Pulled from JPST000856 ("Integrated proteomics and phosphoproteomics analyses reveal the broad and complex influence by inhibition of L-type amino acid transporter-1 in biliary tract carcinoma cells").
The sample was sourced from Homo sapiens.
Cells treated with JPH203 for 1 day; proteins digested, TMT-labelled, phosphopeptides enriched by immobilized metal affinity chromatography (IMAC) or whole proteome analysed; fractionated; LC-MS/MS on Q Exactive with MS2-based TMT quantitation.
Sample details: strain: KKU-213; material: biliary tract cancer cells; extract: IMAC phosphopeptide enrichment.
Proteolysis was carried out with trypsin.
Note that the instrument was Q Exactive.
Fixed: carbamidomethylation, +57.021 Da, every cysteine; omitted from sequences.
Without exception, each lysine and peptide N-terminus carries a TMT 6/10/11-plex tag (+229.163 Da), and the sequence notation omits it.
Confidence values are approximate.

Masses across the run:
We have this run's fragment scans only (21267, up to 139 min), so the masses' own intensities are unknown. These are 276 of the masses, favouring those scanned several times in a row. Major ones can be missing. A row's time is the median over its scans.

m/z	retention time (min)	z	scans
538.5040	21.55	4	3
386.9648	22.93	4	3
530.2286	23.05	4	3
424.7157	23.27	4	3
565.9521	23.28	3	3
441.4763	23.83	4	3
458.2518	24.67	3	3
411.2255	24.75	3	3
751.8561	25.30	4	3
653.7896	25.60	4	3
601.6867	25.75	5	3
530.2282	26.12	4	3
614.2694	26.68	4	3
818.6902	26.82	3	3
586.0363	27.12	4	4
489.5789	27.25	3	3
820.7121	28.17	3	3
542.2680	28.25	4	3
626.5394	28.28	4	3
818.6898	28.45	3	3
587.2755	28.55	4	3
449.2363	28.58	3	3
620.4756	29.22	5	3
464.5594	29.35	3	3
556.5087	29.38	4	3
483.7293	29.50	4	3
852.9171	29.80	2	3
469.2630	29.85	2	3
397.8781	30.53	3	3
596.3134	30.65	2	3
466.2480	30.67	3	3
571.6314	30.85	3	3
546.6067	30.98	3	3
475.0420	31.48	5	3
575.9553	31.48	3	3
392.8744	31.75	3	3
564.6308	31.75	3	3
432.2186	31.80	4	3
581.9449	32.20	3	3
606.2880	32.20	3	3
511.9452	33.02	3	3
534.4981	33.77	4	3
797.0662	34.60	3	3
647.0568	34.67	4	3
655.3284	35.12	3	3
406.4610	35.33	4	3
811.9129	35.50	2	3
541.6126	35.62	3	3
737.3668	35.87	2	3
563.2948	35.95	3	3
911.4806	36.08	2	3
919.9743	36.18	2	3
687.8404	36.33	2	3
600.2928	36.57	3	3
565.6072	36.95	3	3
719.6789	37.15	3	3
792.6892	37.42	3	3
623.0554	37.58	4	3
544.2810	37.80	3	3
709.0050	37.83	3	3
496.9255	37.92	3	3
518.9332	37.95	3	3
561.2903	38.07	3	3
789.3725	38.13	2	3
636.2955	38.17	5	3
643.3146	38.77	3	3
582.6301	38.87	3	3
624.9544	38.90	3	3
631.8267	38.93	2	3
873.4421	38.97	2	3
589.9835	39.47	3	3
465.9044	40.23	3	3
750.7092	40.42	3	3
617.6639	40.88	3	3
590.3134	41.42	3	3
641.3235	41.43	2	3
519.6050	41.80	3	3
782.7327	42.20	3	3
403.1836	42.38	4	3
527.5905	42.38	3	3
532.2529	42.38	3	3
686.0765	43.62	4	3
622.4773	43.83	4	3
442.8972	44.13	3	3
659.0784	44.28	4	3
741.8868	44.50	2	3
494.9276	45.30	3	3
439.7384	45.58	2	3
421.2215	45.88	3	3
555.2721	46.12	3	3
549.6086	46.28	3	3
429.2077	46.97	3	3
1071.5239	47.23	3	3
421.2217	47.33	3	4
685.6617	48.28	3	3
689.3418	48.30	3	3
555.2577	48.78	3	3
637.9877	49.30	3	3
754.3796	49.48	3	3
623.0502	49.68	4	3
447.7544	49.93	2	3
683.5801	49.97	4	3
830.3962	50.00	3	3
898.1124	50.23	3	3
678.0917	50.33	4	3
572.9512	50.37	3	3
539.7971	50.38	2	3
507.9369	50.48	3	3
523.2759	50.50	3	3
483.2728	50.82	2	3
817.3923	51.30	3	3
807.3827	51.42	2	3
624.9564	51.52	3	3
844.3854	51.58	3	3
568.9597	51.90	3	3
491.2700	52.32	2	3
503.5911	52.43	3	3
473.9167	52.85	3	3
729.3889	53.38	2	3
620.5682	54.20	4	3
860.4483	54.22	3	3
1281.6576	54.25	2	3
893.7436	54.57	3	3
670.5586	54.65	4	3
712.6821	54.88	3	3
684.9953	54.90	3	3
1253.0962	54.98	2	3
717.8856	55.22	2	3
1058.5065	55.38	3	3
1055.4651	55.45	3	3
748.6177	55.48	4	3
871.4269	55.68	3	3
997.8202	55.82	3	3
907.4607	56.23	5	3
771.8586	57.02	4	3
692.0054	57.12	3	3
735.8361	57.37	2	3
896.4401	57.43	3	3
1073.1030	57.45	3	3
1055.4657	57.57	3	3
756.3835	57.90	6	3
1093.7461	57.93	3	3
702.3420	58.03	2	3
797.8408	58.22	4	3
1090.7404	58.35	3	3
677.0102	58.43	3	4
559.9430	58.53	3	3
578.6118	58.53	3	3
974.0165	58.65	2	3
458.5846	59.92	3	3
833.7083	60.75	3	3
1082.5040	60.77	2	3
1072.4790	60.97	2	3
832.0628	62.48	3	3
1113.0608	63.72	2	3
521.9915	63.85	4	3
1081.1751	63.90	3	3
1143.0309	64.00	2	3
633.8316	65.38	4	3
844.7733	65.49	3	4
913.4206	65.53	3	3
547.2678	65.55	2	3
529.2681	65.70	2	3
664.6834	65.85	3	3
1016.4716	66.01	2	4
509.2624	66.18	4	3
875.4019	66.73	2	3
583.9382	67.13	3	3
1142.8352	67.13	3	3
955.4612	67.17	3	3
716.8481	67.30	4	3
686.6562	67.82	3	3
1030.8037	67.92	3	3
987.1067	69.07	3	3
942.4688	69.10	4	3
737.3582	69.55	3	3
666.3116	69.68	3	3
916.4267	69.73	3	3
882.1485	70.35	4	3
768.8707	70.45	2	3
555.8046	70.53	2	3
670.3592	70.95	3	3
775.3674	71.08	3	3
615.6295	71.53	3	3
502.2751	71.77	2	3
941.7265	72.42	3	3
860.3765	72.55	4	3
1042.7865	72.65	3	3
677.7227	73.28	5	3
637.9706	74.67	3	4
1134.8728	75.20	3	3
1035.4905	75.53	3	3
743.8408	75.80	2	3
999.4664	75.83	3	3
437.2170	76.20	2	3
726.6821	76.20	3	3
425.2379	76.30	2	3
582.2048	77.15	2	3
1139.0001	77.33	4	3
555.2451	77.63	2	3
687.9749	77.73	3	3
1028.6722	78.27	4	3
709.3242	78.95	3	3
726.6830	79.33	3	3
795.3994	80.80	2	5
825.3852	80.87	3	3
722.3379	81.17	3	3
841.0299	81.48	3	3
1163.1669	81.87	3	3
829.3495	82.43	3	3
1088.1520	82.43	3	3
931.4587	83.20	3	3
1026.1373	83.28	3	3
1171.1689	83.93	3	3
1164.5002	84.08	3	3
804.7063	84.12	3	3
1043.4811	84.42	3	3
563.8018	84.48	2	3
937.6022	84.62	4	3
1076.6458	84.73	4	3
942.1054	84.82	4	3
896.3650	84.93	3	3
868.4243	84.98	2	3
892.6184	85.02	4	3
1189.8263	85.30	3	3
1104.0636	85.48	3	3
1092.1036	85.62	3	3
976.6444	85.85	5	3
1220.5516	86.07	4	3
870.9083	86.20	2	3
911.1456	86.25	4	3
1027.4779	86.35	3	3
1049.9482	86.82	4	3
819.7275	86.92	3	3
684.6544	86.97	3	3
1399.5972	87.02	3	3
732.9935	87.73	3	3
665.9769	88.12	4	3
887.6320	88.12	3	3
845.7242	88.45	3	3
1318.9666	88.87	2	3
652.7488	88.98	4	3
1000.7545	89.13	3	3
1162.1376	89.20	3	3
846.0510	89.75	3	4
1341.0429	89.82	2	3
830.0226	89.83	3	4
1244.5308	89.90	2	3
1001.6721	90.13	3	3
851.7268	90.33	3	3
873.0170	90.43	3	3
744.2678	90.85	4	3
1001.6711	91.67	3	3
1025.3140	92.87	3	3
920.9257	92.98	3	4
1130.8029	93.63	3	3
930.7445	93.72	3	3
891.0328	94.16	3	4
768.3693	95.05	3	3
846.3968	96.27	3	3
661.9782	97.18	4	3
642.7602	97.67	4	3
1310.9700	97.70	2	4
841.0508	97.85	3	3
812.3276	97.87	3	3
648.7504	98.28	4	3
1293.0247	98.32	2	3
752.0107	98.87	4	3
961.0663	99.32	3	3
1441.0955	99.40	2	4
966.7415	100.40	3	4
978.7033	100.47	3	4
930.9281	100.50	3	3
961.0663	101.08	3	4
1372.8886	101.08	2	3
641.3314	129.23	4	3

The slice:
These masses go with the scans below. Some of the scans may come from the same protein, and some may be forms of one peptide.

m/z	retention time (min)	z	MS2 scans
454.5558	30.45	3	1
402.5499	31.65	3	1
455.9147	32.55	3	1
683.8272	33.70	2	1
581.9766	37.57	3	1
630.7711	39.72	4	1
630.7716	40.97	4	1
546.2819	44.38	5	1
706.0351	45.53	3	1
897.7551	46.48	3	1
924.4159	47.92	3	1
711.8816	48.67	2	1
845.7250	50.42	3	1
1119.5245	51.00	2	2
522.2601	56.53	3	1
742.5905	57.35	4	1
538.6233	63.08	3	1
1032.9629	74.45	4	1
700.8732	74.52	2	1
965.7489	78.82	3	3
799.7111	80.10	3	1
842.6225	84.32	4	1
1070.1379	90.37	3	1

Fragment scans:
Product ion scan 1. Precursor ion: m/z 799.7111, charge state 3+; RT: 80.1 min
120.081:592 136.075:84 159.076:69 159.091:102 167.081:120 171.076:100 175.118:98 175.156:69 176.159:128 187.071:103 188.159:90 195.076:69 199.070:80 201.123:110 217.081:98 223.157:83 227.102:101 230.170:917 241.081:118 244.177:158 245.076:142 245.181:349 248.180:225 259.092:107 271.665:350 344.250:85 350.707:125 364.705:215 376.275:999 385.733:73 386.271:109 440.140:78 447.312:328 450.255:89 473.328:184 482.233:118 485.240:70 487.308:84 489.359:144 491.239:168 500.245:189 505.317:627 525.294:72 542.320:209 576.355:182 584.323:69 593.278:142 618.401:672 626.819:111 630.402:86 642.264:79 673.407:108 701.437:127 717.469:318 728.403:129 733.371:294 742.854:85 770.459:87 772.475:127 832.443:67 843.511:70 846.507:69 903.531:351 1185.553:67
Fragment matches: 376.275: y1, 505.317: y2, 618.401: y3, 717.469: y4, 846.507: y5, 903.531: y6, 742.854: y11^2, 386.271: b1, 487.308: y2-18, 542.320: b3-98, 271.665: b3-98^2, 728.403: b4-98, 364.705: b4-98^2, 642.264: b9-98^2, 159.091: imm(W), 230.170: intact tag
ID: RSS[+79.9663]WSS[+79.9663]DEGIGEVLEK, possible, 50% or RSS[+79.9663]WS[+79.9663]SDEGIGEVLEK, unlikely, 25% or RS[+79.9663]SWSS[+79.9663]DEGIGEVLEK, unlikely, 15% or RS[+79.9663]SWS[+79.9663]SDEGIGEVLEK, unlikely, 5%
The doubt is over which residue is modified.
Source protein: Transmembrane protein 94 (TMEM94, Q12767)

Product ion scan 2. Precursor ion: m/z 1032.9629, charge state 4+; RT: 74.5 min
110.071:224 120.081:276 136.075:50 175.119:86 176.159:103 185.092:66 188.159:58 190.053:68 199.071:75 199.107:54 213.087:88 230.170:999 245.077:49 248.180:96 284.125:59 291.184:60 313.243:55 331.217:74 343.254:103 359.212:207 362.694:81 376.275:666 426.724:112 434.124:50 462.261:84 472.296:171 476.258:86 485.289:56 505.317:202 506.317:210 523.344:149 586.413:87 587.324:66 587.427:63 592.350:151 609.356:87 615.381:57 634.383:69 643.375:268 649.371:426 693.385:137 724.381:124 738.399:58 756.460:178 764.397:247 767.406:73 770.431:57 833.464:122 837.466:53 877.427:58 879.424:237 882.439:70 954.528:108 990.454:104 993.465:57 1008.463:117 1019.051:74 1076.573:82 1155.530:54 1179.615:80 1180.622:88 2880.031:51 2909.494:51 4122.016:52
Fragment matches: 376.275: y1, 505.317: y2, 592.350: y3, 649.371: y4, 764.397: y5, 879.424: y6, 1008.463: y7, 1155.530: y8, 359.212: b1, 472.296: b2, 609.356: b3, 738.399: b4, 426.724: b5^2, 476.258: b6^2, 1179.615: b8, 833.464: b10^2, 954.528: b12^2, 1019.051: b13^2, 990.454: y7-18, 331.217: a1, 245.077: internal ED, 110.071: imm(H), 120.081: imm(F), 230.170: intact tag, 506.317: y2 13C, 1180.622: b8 13C
ID: ELHENVLDKELEENDS[+79.9663]ENS[+79.9663]EFEDDGSEK via the M+2 peak, likely, 70% or ELHENVLDKELEEN[+0.9840]DS[+79.9663]ENS[+79.9663]EFEDDGSEK via the M+1 peak, unlikely, 15% or ELHENVLDKELEENDS[+79.9663]EN[+0.9840]S[+79.9663]EFEDDGSEK via the M+1 peak, unlikely, 10%
The 1 Da shift has two readings: isotope or deamidation.
Source protein: 17S U2 SnRNP complex component HTATSF1 (HTATSF1, O43719)

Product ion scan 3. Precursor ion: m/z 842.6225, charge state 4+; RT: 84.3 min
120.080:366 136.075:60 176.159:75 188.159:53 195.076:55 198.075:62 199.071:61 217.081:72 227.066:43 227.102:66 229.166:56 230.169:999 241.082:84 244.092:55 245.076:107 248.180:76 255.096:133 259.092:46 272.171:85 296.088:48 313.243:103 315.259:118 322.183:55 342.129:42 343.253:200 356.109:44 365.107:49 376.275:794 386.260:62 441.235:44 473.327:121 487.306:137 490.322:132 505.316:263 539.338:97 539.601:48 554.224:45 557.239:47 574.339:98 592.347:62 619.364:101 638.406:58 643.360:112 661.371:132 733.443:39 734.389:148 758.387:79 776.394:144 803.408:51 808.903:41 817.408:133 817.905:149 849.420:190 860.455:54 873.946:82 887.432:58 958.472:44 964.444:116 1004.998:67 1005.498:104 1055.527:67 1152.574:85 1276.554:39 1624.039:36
Fragment matches: 376.275: y1, 505.316: y2, 592.347: y3, 343.253: b1, 490.322: b2, 619.364: b3, 734.389: b4, 849.420: b5, 964.444: b6, 487.306: y2-18, 574.339: y3-18, 661.371: y4-98, 776.394: y5-98, 1276.554: b9-98, 817.408: b10-98^2, 873.946: b11-98^2, 1004.998: b13-98^2, 315.259: a1, 199.071: internal SE-18, 217.081: internal SE, 227.066: internal ED-18, 241.082: internal EE-18, 244.092: internal NE, 245.076: internal ED, 259.092: internal EE, 733.443: internal KLFD, 120.080: imm(F), 230.169: intact tag, 817.905: b10-98^2 13C, 1005.498: b13-98^2 13C
ID: LFEDDDS[+79.9663]NEKLFDEEEDS[+79.9663]SEK, likely, 65% or LFEDDDS[+79.9663]NEKLFDEEEDSS[+79.9663]EK, unlikely, 30%
The doubt is over which residue is modified.
Source protein: 17S U2 SnRNP complex component HTATSF1 (HTATSF1, O43719)

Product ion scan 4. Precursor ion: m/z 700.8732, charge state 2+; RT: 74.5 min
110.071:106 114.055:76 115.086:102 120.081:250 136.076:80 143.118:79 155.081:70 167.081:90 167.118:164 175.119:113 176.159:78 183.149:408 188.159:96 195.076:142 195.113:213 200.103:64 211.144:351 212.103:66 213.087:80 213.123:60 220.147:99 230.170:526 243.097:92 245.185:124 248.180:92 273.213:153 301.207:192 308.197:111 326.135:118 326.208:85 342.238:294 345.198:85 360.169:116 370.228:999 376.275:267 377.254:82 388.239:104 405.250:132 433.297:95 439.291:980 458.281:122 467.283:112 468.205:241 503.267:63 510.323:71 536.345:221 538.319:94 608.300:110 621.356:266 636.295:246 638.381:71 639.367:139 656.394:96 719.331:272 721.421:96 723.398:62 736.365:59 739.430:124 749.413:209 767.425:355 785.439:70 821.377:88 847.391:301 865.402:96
Fragment matches: 245.185: y2, 342.238: y3, 439.291: y4, 536.345: y5, 301.207: b1, 468.205: b2, 636.295: b4, 865.402: b6, 370.228: b2-98, 467.283: b3-98, 538.319: b4-98, 639.367: b5-98, 719.331: b5-18, 767.425: b6-98, 847.391: b6-18, 273.213: a1, 608.300: a4, 167.118: internal PP-28, 183.149: internal PL-28, 195.113: internal PP, 211.144: internal PL, 308.197: internal PPL, 405.250: internal PPPL, 230.170: intact tag
ID: AS[+79.9663]PATQPPPLL, confident, 99%
Source protein: KH domain-containing, RNA-binding, signal transduction-associated protein 1 (KHDRBS1, Q07666)

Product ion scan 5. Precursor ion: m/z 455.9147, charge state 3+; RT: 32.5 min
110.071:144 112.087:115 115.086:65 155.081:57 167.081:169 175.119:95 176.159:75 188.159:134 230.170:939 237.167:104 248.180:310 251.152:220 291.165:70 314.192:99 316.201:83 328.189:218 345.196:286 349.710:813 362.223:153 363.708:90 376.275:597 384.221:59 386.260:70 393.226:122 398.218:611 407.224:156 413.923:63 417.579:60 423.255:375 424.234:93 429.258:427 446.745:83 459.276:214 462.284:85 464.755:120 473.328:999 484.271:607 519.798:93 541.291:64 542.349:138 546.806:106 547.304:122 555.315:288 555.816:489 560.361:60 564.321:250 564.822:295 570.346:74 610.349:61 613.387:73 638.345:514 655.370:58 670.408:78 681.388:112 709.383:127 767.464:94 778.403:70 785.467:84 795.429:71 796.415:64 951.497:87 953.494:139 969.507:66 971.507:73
Fragment matches: 376.275: y1, 473.328: y2, 237.167: y2^2, 345.196: b1, 251.152: b2^2, 655.370: b4, 328.189: b4^2, 363.708: b5^2, 542.349: y3-98, 613.387: y4-98, 670.408: y5-98, 767.464: y6-98, 462.284: y7-98^2, 484.271: b2-17, 291.165: b3-17^2, 638.345: b4-17, 709.383: b5-17, 795.429: b6-98, 398.218: b6-98^2, 446.745: b7-98^2, 423.255: precursor-98^3, 155.081: internal PG, 112.087: imm(R-17), 230.170: intact tag
ID: DRPGAS[+79.9663]PK, confident, 99%
Source protein: Nuclear pore complex protein Nup160 (NUP160, Q12769)

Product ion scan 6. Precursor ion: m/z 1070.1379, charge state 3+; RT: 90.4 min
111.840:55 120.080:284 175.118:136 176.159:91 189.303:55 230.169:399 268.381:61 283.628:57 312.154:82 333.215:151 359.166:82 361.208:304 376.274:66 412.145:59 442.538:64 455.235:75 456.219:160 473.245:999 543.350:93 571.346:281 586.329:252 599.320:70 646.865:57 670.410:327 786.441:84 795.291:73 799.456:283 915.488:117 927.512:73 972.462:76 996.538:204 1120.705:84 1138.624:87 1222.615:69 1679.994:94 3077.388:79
Fragment matches: 175.118: y1, 473.245: y4, 586.329: y5, 786.441: y7, 915.488: y8, 361.208: b1, 571.346: b3, 670.410: b4, 799.456: b5, 927.512: b6, 359.166: y3-17, 455.235: y4-18, 456.219: y4-17, 996.538: b7-98, 1222.615: b9-98, 333.215: a1, 543.350: a3, 230.169: intact tag
ID: MPLVEQS[+79.9663]PEDS[+79.9663]EGQDYVETVIPSNR, possible, 50% or MPLVEQS[+79.9663]PEDSEGQDY[+79.9663]VETVIPSNR, possible, 50%
The doubt is over which residue is modified.
Source protein: eIF-2-alpha kinase GCN2 (EIF2AK4, Q9P2K8)

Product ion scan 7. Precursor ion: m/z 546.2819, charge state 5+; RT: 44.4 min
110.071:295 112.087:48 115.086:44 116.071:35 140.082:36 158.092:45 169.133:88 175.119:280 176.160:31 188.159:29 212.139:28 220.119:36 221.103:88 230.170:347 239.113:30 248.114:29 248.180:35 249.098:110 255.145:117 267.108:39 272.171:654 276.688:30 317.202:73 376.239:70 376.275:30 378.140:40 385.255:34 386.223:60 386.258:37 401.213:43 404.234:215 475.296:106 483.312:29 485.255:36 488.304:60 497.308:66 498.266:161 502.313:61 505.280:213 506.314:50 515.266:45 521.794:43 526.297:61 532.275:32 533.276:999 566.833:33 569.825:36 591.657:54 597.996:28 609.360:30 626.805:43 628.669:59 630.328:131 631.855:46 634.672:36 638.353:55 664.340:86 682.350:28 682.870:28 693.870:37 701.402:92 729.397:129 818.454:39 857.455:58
Fragment matches: 175.119: y1, 272.171: y2, 401.213: y3, 498.266: y4, 317.202: b1, 404.234: b2, 533.276: b3, 630.328: b4, 729.397: b5, 857.455: b6, 626.805: b9^2, 158.092: y1-17, 255.145: y2-17, 664.340: y6-98, 818.454: y12-98^2, 386.223: b2-18, 515.266: b3-18, 376.239: a2, 505.280: a3, 701.402: a5, 239.113: internal HE-28, 249.098: internal HE-18, 267.108: internal HE, 110.071: imm(H), 112.087: imm(R-17), 230.170: intact tag
ID: SSEPVQHEESIRKPS[+79.9663]PEPR, likely, 65% or SSEPVQHEES[+79.9663]IRKPSPEPR, unlikely, 30%
The doubt is over which residue is modified.
Source protein: Tight junction protein 2 (TJP2, Q9UDY2)

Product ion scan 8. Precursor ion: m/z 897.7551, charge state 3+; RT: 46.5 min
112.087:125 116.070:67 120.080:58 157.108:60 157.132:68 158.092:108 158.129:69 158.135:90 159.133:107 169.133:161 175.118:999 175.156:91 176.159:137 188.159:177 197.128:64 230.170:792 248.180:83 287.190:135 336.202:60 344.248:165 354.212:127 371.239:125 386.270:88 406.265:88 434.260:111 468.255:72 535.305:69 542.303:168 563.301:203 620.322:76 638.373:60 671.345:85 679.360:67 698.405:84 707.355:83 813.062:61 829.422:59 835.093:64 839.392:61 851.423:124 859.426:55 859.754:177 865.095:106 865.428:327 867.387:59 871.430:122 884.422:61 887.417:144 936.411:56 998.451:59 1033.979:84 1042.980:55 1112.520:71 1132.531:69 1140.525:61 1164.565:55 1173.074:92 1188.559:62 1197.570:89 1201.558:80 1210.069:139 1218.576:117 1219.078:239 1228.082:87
Fragment matches: 175.118: y1, 371.239: y3, 542.303: y5, 671.345: y6, 887.417: y8, 386.270: b1, 157.108: y1-18, 158.092: y1-17, 354.212: y3-17, 468.255: y4-17, 998.451: y9-18, 865.095: precursor-98^3, 112.087: imm(R-17), 120.080: imm(F), 230.170: intact tag
ID: RGFEGS[+79.9663]CSQKESEEGNPVR, possible, 50% or RGFEGSCS[+79.9663]QKESEEGNPVR, unlikely, 35%
The doubt is over which residue is modified.
Source protein: 17S U2 SnRNP complex component HTATSF1 (HTATSF1, O43719)

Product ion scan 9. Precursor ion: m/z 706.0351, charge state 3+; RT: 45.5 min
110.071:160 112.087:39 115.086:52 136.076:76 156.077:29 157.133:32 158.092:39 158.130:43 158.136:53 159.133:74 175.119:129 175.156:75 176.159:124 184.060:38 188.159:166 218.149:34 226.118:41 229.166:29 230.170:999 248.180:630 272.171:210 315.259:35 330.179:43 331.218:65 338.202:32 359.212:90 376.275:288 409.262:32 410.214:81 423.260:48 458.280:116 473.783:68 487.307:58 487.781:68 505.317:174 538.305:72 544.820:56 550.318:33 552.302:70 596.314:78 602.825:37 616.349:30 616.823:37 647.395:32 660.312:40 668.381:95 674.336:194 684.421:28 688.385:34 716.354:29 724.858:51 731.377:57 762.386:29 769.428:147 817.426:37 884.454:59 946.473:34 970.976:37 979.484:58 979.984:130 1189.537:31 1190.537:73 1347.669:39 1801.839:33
Fragment matches: 376.275: y1, 505.317: y2, 668.381: y3, 769.428: y4, 884.454: y5, 359.212: b1, 423.260: b3^2, 487.781: b4^2, 552.302: b5^2, 616.823: b6^2, 1347.669: b7, 674.336: b7^2, 724.858: b8^2, 487.307: y2-18, 331.218: a1, 616.349: internal KEE, 136.076: imm(Y), 230.170: intact tag
ID: EKEEEEDTYEK, confident, 99%
Source protein: 17S U2 SnRNP complex component HTATSF1 (HTATSF1, O43719)

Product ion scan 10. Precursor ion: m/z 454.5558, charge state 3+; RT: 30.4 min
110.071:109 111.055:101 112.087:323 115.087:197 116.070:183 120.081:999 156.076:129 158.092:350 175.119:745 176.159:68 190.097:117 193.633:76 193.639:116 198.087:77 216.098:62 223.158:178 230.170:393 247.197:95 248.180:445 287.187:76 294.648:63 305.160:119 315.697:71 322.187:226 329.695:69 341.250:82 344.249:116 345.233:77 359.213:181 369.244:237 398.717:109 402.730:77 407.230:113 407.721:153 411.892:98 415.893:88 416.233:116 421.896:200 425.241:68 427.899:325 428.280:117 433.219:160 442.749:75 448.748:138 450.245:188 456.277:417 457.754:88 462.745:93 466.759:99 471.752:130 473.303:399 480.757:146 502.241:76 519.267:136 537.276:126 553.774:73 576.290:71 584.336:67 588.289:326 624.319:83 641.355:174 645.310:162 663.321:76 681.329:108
Fragment matches: 175.119: y1, 322.187: y2, 450.245: y3, 193.639: b1^2, 473.303: b2, 329.695: b4^2, 158.092: y1-17, 305.160: y2-17, 433.219: y3-17, 519.267: y4-98, 663.321: y6-98, 456.277: b2-17, 584.336: b3-17, 641.355: b4-17, 407.721: b6-98^2, 471.752: b7-98^2, 421.896: precursor-98^3, 681.329: precursor^2, 198.087: internal SQ-18, 216.098: internal SQ, 112.087: imm(R-17), 120.081: imm(F), 230.170: intact tag
ID: RSQGSS[+79.9663]QFR, possible, 50% or RSQGS[+79.9663]SQFR, possible, 50%
The doubt is over which residue is modified.
Source protein: Serine/threonine-protein phosphatase 2A 56 kDa regulatory subunit alpha isoform (PPP2R5A, Q15172)

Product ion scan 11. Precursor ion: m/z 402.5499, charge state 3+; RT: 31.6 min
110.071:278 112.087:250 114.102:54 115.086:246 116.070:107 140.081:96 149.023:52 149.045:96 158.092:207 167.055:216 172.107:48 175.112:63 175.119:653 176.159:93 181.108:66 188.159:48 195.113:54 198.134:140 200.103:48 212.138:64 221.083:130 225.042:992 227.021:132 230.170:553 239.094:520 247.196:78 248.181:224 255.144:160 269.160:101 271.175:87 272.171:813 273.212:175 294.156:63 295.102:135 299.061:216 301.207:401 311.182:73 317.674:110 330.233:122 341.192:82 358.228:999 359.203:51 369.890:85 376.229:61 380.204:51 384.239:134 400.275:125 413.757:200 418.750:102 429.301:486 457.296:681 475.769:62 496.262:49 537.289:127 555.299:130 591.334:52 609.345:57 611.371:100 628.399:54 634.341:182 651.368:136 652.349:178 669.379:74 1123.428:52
Fragment matches: 175.119: y1, 272.171: y2, 301.207: b1, 358.228: b2, 457.296: b3, 611.371: b5, 384.239: b6^2, 158.092: y1-17, 255.144: y2-17, 341.192: y3-98, 651.368: y6-98, 418.750: b7-98^2, 273.212: a1, 330.233: a2, 429.301: a3, 369.890: precursor-98^3, 311.182: internal PGR, 112.087: imm(R-17), 230.170: intact tag
ID: AGVPGRS[+79.9663]PR, confident, 99%
Source protein: Zinc finger translocation-associated protein (ZFTA, C9JLR9)

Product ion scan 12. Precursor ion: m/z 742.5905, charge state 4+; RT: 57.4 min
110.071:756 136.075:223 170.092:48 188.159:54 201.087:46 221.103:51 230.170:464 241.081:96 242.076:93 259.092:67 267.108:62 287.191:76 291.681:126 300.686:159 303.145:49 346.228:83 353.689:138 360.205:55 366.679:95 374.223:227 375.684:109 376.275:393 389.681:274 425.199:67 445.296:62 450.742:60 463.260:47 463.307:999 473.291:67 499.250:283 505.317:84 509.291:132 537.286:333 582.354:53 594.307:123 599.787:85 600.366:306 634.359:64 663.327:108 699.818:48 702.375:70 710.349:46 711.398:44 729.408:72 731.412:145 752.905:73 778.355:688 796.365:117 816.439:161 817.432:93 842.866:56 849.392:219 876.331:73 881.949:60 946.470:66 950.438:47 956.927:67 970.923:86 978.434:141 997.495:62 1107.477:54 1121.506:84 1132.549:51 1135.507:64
Fragment matches: 376.275: y1, 463.307: y2, 600.366: y3, 300.686: y3^2, 729.408: y4, 816.439: y5, 752.905: y10^2, 817.432: y11^2, 881.949: y12^2, 946.470: y13^2, 287.191: b1, 374.223: b2, 537.286: b3, 594.307: b4, 876.331: b6, 445.296: y2-18, 582.354: y3-18, 291.681: y3-18^2, 711.398: y4-18, 663.327: b5-98, 778.355: b6-98, 849.392: b7-98, 978.434: b8-98, 1107.477: b9-98, 842.866: b13-98^2, 970.923: b15-98^2, 1135.507: b18-98^2, 346.228: a2, 509.291: a3, 201.087: internal AE, 241.081: internal EE-18, 259.092: internal EE, 267.108: internal EH, 110.071: imm(H), 136.075: imm(Y), 230.170: intact tag
ID: GSYGS[+79.9663]DAEEEEYRQQLSEHSK, confident, 99%
Source protein: Tight junction protein 2 (TJP2, Q9UDY2)

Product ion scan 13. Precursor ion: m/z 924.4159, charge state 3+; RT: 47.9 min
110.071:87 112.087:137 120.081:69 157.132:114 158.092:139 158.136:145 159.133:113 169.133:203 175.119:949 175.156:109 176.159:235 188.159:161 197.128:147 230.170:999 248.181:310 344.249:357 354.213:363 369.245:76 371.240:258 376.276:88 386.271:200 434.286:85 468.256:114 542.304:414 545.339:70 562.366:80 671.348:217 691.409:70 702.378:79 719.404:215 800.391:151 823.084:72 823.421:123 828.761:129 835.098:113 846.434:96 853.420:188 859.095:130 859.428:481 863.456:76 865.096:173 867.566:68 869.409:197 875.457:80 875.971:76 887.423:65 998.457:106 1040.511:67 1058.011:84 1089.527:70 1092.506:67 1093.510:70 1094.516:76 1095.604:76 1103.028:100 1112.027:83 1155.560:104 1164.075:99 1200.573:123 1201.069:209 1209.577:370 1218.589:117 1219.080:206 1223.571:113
Fragment matches: 175.119: y1, 371.240: y3, 542.304: y5, 671.348: y6, 800.391: y7, 386.271: b1, 719.404: b4, 863.456: b6, 158.092: y1-17, 354.213: y3-17, 468.256: y4-17, 869.409: y8-98, 998.457: y9-98, 702.378: b4-17, 846.434: b6-17, 1092.506: b8-98, 562.366: a3, 691.409: a4, 112.087: imm(R-17), 120.081: imm(F), 230.170: intact tag, 1093.510: b8-98 13C, 1094.516: b8-98 13C2
ID: RGFEGSCS[+79.9663]QKES[+79.9663]EEGNPVR, probable, 95%
Source protein: 17S U2 SnRNP complex component HTATSF1 (HTATSF1, O43719)

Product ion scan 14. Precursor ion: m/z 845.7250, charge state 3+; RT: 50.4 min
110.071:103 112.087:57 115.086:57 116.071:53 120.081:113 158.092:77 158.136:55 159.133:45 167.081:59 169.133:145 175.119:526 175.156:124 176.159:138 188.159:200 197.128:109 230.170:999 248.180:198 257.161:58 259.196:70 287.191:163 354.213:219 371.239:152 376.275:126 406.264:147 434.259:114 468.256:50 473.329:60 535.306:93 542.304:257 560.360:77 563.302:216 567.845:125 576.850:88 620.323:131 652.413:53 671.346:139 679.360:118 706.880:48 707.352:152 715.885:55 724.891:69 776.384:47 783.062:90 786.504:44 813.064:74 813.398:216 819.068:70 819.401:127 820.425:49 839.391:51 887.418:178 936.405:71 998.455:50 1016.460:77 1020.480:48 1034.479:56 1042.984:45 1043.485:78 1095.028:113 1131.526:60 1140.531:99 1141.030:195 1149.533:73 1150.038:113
Against scan 13, this peptide measures about 236.07 Da lighter. Shared peaks include that scan's y1, y3, y5 and y6.
Fragment matches: 175.119: y1, 371.239: y3, 542.304: y5, 671.346: y6, 887.418: y8, 1016.460: y9, 287.191: b1, 434.259: b2, 563.302: b3, 620.323: b4, 707.352: b5, 158.092: y1-17, 257.161: y2-17, 354.213: y3-17, 468.256: y4-17, 998.455: y9-18, 936.405: b7-98, 819.401: b11-98^2, 259.196: a1, 406.264: a2, 535.306: a3, 679.360: a5, 813.064: precursor-98^3, 169.133: internal PV-28, 197.128: internal PV, 112.087: imm(R-17), 120.081: imm(F), 230.170: intact tag
ID: GFEGSCS[+79.9663]QKESEEGNPVR, probable, 95%
Source protein: 17S U2 SnRNP complex component HTATSF1 (HTATSF1, O43719)

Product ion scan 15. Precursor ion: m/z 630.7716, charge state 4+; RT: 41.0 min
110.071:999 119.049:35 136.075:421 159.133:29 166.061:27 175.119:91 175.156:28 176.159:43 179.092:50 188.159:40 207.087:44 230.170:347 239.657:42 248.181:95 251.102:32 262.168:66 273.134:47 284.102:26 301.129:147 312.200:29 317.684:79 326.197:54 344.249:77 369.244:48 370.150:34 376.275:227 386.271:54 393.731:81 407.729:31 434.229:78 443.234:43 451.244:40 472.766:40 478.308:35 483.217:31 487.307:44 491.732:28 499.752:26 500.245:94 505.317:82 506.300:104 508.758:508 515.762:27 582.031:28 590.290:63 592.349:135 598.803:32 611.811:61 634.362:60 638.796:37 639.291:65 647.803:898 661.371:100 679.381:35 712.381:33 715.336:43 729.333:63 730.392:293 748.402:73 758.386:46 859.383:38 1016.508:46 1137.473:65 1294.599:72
Fragment matches: 376.275: y1, 505.317: y2, 592.349: y3, 679.381: y4, 386.271: b1, 262.168: b2^2, 326.197: b3^2, 407.729: b4^2, 451.244: b5^2, 1016.508: b6, 508.758: b6^2, 590.290: b7^2, 1294.599: b8, 647.803: b8^2, 487.307: y2-18, 661.371: y4-18, 748.402: y5-98, 443.234: y6-98^2, 483.217: y6-18^2, 506.300: b2-17, 634.362: b3-17, 317.684: b3-17^2, 499.752: b6-18^2, 500.245: b6-17^2, 638.796: b8-18^2, 639.291: b8-17^2, 251.102: internal YS, 110.071: imm(H), 136.075: imm(Y), 230.170: intact tag
ID: RHQYSDYDY[+79.9663]HS[+79.9663]SSEK, possible, 45% or RHQYSDYDYHS[+79.9663]S[+79.9663]SEK, unlikely, 35% or RHQYSDYDY[+79.9663]HSS[+79.9663]SEK, unlikely, 15%
The doubt is over which residue is modified.
Source protein: Tight junction protein 2 (TJP2, Q9UDY2)

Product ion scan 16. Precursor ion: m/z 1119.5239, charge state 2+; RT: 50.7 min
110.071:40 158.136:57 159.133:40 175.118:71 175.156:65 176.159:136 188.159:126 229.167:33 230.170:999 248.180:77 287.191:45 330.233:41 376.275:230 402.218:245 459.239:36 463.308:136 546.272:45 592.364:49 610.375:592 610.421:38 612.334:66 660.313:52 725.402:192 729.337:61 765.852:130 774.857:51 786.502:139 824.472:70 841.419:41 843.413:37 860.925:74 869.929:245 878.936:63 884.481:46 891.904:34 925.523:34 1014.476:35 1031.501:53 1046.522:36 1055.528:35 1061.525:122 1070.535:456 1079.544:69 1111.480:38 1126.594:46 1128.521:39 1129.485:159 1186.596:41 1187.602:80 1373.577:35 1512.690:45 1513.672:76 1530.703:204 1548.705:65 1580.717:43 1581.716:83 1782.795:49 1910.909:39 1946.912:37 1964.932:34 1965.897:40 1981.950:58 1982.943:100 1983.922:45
Fragment matches: 376.275: y1, 463.308: y2, 610.375: y3, 725.402: y4, 824.472: y5, 925.523: y6, 1126.594: y8, 287.191: b1, 402.218: b2, 459.239: b3, 592.364: y3-18, 841.419: y14-98^2, 869.929: y15-98^2, 729.337: b7-98, 1014.476: b9-98, 1128.521: b10-98, 1530.703: b14-98, 765.852: b14-98^2, 1070.535: precursor-98^2, 230.170: intact tag
ID: GN[+0.9840]GS[+79.9663]GGSRENSTVDFSK, probable, 90%
Source protein: Isoform 6 of Sodium bicarbonate cotransporter 3 (SLC4A7, Q9Y6M7-6) (or a close relative)

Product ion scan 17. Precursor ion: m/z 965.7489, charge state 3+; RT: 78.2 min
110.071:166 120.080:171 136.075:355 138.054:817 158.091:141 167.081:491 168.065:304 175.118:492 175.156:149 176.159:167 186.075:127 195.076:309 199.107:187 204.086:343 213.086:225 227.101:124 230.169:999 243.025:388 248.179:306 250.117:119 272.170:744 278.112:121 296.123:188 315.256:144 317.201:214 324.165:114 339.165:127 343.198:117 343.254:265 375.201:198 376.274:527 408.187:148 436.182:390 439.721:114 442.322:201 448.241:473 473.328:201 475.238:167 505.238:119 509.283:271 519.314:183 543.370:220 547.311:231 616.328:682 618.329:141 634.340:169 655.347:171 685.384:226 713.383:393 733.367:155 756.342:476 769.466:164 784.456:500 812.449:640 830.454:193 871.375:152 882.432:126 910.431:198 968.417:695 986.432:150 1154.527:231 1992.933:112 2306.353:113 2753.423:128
Fragment matches: no assignments
ID: no peptide assigned

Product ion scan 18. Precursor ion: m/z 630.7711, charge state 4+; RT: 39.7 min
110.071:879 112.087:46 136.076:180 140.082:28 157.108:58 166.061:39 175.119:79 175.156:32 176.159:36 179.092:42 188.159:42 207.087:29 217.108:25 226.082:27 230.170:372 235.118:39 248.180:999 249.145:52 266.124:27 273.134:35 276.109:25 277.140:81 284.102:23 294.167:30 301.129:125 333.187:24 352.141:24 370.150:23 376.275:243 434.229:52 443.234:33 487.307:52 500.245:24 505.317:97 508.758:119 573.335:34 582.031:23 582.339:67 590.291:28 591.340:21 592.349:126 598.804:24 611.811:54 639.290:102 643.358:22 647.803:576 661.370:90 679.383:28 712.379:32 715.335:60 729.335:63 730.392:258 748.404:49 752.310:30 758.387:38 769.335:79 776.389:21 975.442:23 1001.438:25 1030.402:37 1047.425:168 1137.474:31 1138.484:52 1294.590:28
Fragment matches: 376.275: y1, 505.317: y2, 592.349: y3, 679.383: y4, 508.758: b6^2, 590.291: b7^2, 1294.590: b8, 647.803: b8^2, 487.307: y2-18, 661.370: y4-18, 748.404: y5-98, 443.234: y6-98^2, 500.245: b6-17^2, 639.290: b8-17^2, 266.124: internal HQ, 110.071: imm(H), 112.087: imm(R-17), 136.076: imm(Y), 230.170: intact tag
ID: RHQYSDYDY[+79.9663]HS[+79.9663]SSEK, possible, 60% or RHQYSDYDY[+79.9663]HSS[+79.9663]SEK, unlikely, 30%
The doubt is over which residue is modified.
Source protein: Tight junction protein 2 (TJP2, Q9UDY2)

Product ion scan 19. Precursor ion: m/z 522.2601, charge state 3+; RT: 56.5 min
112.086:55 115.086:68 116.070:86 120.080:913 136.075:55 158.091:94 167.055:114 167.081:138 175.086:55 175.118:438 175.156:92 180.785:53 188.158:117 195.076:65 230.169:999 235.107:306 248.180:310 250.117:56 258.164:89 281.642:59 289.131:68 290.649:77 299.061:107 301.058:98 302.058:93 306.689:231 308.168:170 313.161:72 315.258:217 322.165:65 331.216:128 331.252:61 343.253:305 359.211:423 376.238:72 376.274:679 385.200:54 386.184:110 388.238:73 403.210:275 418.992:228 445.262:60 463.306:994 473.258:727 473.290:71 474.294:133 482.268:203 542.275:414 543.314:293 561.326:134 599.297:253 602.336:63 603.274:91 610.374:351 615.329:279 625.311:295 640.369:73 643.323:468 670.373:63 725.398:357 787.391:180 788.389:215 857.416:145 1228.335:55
Against scan 16, this peptide measures about 673.27 Da lighter. The peaks in common include scan 16's y1, y2, y3 and y4.
Fragment matches: 376.274: y1, 463.306: y2, 610.374: y3, 725.398: y4, 359.211: b1, 473.258: b2, 542.275: b3-98, 643.323: b4-98, 857.416: b6-98, 331.216: a1, 445.262: a2, 235.107: internal FS, 120.080: imm(F), 230.169: intact tag
ID: ENS[+79.9663]TVDFSK, probable, 85% or ENST[+79.9663]VDFSK, unlikely, 10%
The doubt is over which residue is modified.
Source protein: Isoform 6 of Sodium bicarbonate cotransporter 3 (SLC4A7, Q9Y6M7-6) (or a close relative)

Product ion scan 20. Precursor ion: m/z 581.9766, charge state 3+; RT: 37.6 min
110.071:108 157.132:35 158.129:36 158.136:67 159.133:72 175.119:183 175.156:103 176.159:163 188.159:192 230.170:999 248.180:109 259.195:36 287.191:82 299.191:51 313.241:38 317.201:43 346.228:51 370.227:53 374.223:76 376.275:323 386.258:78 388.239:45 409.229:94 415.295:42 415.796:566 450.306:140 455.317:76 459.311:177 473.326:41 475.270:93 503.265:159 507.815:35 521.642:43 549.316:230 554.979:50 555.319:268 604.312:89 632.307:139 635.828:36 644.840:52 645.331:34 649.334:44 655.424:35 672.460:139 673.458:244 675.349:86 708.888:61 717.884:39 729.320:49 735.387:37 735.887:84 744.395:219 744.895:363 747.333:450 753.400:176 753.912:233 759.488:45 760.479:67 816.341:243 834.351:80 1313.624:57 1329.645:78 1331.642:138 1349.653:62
Fragment matches: 376.275: y1, 415.796: y3^2, 287.191: b1, 374.223: b2, 503.265: b3, 632.307: b4, 747.333: b5, 450.306: y4-98^2, 507.815: y5-98^2, 729.320: b5-18, 259.195: a1, 346.228: a2, 475.270: a3, 604.312: a4, 549.316: precursor-98^3, 230.170: intact tag
ID: GSEEDS[+79.9663]PKK, confident, 99%
Source protein: 17S U2 SnRNP complex component HTATSF1 (HTATSF1, O43719)

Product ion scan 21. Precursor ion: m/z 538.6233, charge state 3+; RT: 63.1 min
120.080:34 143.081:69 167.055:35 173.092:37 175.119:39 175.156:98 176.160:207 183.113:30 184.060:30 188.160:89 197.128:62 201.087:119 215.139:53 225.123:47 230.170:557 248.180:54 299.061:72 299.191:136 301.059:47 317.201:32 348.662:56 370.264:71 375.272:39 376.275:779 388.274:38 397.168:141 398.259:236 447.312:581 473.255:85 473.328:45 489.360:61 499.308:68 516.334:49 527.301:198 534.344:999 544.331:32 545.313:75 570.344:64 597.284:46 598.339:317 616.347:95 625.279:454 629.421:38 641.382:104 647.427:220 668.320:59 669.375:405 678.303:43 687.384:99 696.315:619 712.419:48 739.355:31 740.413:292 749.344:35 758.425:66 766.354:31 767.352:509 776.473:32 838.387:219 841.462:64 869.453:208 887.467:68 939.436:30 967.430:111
Fragment matches: 376.275: y1, 447.312: y2, 534.344: y3, 647.427: y4, 776.473: y5, 397.168: b1, 625.279: b3, 696.315: b4, 767.352: b5, 838.387: b6, 967.430: b7, 516.334: y3-18, 629.421: y4-18, 398.259: b2-98, 527.301: b3-98, 598.339: b4-98, 678.303: b4-18, 669.375: b5-98, 749.344: b5-18, 740.413: b6-98, 869.453: b7-98, 597.284: a3, 668.320: a4, 739.355: a5, 939.436: a7, 143.081: internal AA, 173.092: internal EA-28, 201.087: internal EA, 230.170: intact tag
ID: S[+79.9663]VEAAAELSAK, confident, 99%
Source protein: Parathymosin (PTMS, P20962)

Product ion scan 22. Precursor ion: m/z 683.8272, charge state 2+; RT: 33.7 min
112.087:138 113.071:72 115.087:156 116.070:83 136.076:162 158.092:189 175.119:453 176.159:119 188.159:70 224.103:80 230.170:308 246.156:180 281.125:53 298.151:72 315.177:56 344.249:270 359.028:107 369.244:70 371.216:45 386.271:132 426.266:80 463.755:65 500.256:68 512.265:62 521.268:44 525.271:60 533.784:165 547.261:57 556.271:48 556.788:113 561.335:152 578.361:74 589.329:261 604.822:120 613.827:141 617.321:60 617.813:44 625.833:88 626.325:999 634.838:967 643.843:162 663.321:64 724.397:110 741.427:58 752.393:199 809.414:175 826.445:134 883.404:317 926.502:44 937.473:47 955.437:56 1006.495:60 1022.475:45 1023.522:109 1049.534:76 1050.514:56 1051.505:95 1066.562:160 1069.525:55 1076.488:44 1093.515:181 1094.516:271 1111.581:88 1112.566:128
Fragment matches: 175.119: y1, 246.156: y2, 386.271: b1, 826.445: b5, 158.092: y1-17, 315.177: y3-98, 500.256: y5-98, 663.321: y6-98, 883.404: y8-98, 426.266: b2-17, 589.329: b3-17, 752.393: b4-17, 809.414: b5-17, 937.473: b6-17, 1023.522: b7-98, 512.265: b7-98^2, 578.361: a3, 634.838: precursor-98^2, 112.087: imm(R-17), 136.076: imm(Y), 230.170: intact tag
ID: RGYYGQS[+79.9663]AR, confident, 99%
Source protein: Tight junction protein 2 (TJP2, Q9UDY2)

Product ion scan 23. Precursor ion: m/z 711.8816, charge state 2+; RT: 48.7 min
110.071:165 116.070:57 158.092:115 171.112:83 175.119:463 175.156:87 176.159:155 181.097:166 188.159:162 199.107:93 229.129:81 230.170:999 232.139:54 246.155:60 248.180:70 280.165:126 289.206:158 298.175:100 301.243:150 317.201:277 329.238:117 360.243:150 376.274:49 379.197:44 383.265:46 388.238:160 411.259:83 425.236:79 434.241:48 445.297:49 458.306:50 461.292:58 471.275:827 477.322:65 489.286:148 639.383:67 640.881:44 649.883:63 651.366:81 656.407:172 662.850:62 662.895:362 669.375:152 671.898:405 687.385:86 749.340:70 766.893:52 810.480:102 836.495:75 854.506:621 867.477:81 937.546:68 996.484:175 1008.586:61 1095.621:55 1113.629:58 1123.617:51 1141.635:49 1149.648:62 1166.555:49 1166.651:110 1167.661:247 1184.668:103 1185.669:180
Fragment matches: 175.119: y1, 246.155: y2, 458.306: y4, 656.407: y6, 854.506: y8, 317.201: b1, 388.238: b2, 158.092: y1-17, 229.129: y2-17, 639.383: y6-17, 836.495: y8-18, 937.546: y9-98, 1008.586: y10-98, 471.275: b3-98, 669.375: b5-98, 749.340: b5-18, 867.477: b7-98, 289.206: a1, 360.243: a2, 662.895: precursor-98^2, 171.112: internal PT-28, 181.097: internal PT-18, 199.107: internal PT, 280.165: internal PTV-18, 298.175: internal PTV, 411.259: internal PTVI, 230.170: intact tag
ID: SAT[+79.9663]PTPTVIAR, probable, 90% or SATPT[+79.9663]PTVIAR, unlikely, 5%
The doubt is over which residue is modified.
Source protein: Zinc finger protein 516 (ZNF516, Q92618)

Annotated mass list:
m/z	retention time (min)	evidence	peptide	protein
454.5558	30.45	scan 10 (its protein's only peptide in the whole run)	RSQGSS[+79.9663]QFR (site uncertain)	PPP2R5A (rests on one peptide)
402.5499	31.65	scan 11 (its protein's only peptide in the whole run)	AGVPGRS[+79.9663]PR	ZFTA (rests on one peptide)
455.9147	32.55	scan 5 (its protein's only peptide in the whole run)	DRPGAS[+79.9663]PK	NUP160 (rests on one peptide)
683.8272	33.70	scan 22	RGYYGQS[+79.9663]AR	TJP2
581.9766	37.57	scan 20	GSEEDS[+79.9663]PKK	HTATSF1
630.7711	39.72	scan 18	RHQYSDYDY[+79.9663]HS[+79.9663]SSEK (site uncertain)	TJP2
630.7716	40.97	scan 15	RHQYSDYDY[+79.9663]HS[+79.9663]SSEK (site uncertain)	TJP2
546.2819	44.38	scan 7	SSEPVQHEESIRKPS[+79.9663]PEPR (site uncertain)	TJP2
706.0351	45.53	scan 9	EKEEEEDTYEK	HTATSF1
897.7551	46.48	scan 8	RGFEGS[+79.9663]CSQKESEEGNPVR (site uncertain)	HTATSF1
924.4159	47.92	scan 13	RGFEGSCS[+79.9663]QKES[+79.9663]EEGNPVR	HTATSF1
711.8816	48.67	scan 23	SAT[+79.9663]PTPTVIAR (site uncertain)	ZNF516
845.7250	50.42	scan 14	GFEGSCS[+79.9663]QKESEEGNPVR	HTATSF1
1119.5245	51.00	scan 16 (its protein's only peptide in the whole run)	GN[+0.9840]GS[+79.9663]GGSRENSTVDFSK	SLC4A7 (or a close relative) (rests on one peptide)
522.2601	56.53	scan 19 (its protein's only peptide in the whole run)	ENS[+79.9663]TVDFSK (site uncertain)	SLC4A7 (or a close relative) (rests on one peptide)
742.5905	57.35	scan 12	GSYGS[+79.9663]DAEEEEYRQQLSEHSK	TJP2
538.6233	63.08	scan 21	S[+79.9663]VEAAAELSAK	PTMS
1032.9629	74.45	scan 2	ELHENVLDKELEENDS[+79.9663]ENS[+79.9663]EFEDDGSEK via the M+2 peak (uncertain)	HTATSF1
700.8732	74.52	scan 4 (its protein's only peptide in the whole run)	AS[+79.9663]PATQPPPLL	KHDRBS1 (rests on one peptide)
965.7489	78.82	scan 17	not assigned	-
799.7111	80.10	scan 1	RSS[+79.9663]WSS[+79.9663]DEGIGEVLEK (site uncertain)	TMEM94
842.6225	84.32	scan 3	LFEDDDS[+79.9663]NEKLFDEEEDS[+79.9663]SEK (site uncertain)	HTATSF1
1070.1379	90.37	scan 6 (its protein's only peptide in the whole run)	MPLVEQS[+79.9663]PEDS[+79.9663]EGQDYVETVIPSNR (site uncertain)	EIF2AK4 (rests on one peptide)

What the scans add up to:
- Scans 2, 3, 8, 9, 13, 14 and 20: 6 peptides of 17S U2 SnRNP complex component HTATSF1 (HTATSF1, O43719). These scans cover residues 474-501, 582-609, 626-636 and 696-716 of its 755 residues.
- Scans 7, 12, 15, 18 and 22: 4 peptides of Tight junction protein 2 (TJP2, Q9UDY2). These scans cover residues 420-434, 952-970 and 1155-1184 of its 1190 residues.
- Scans 16 and 19: 2 peptides of Isoform 6 of Sodium bicarbonate cotransporter 3 (SLC4A7, Q9Y6M7-6). These scans cover residues 278-294 of its 1131 residues. Each could also come from a close relative.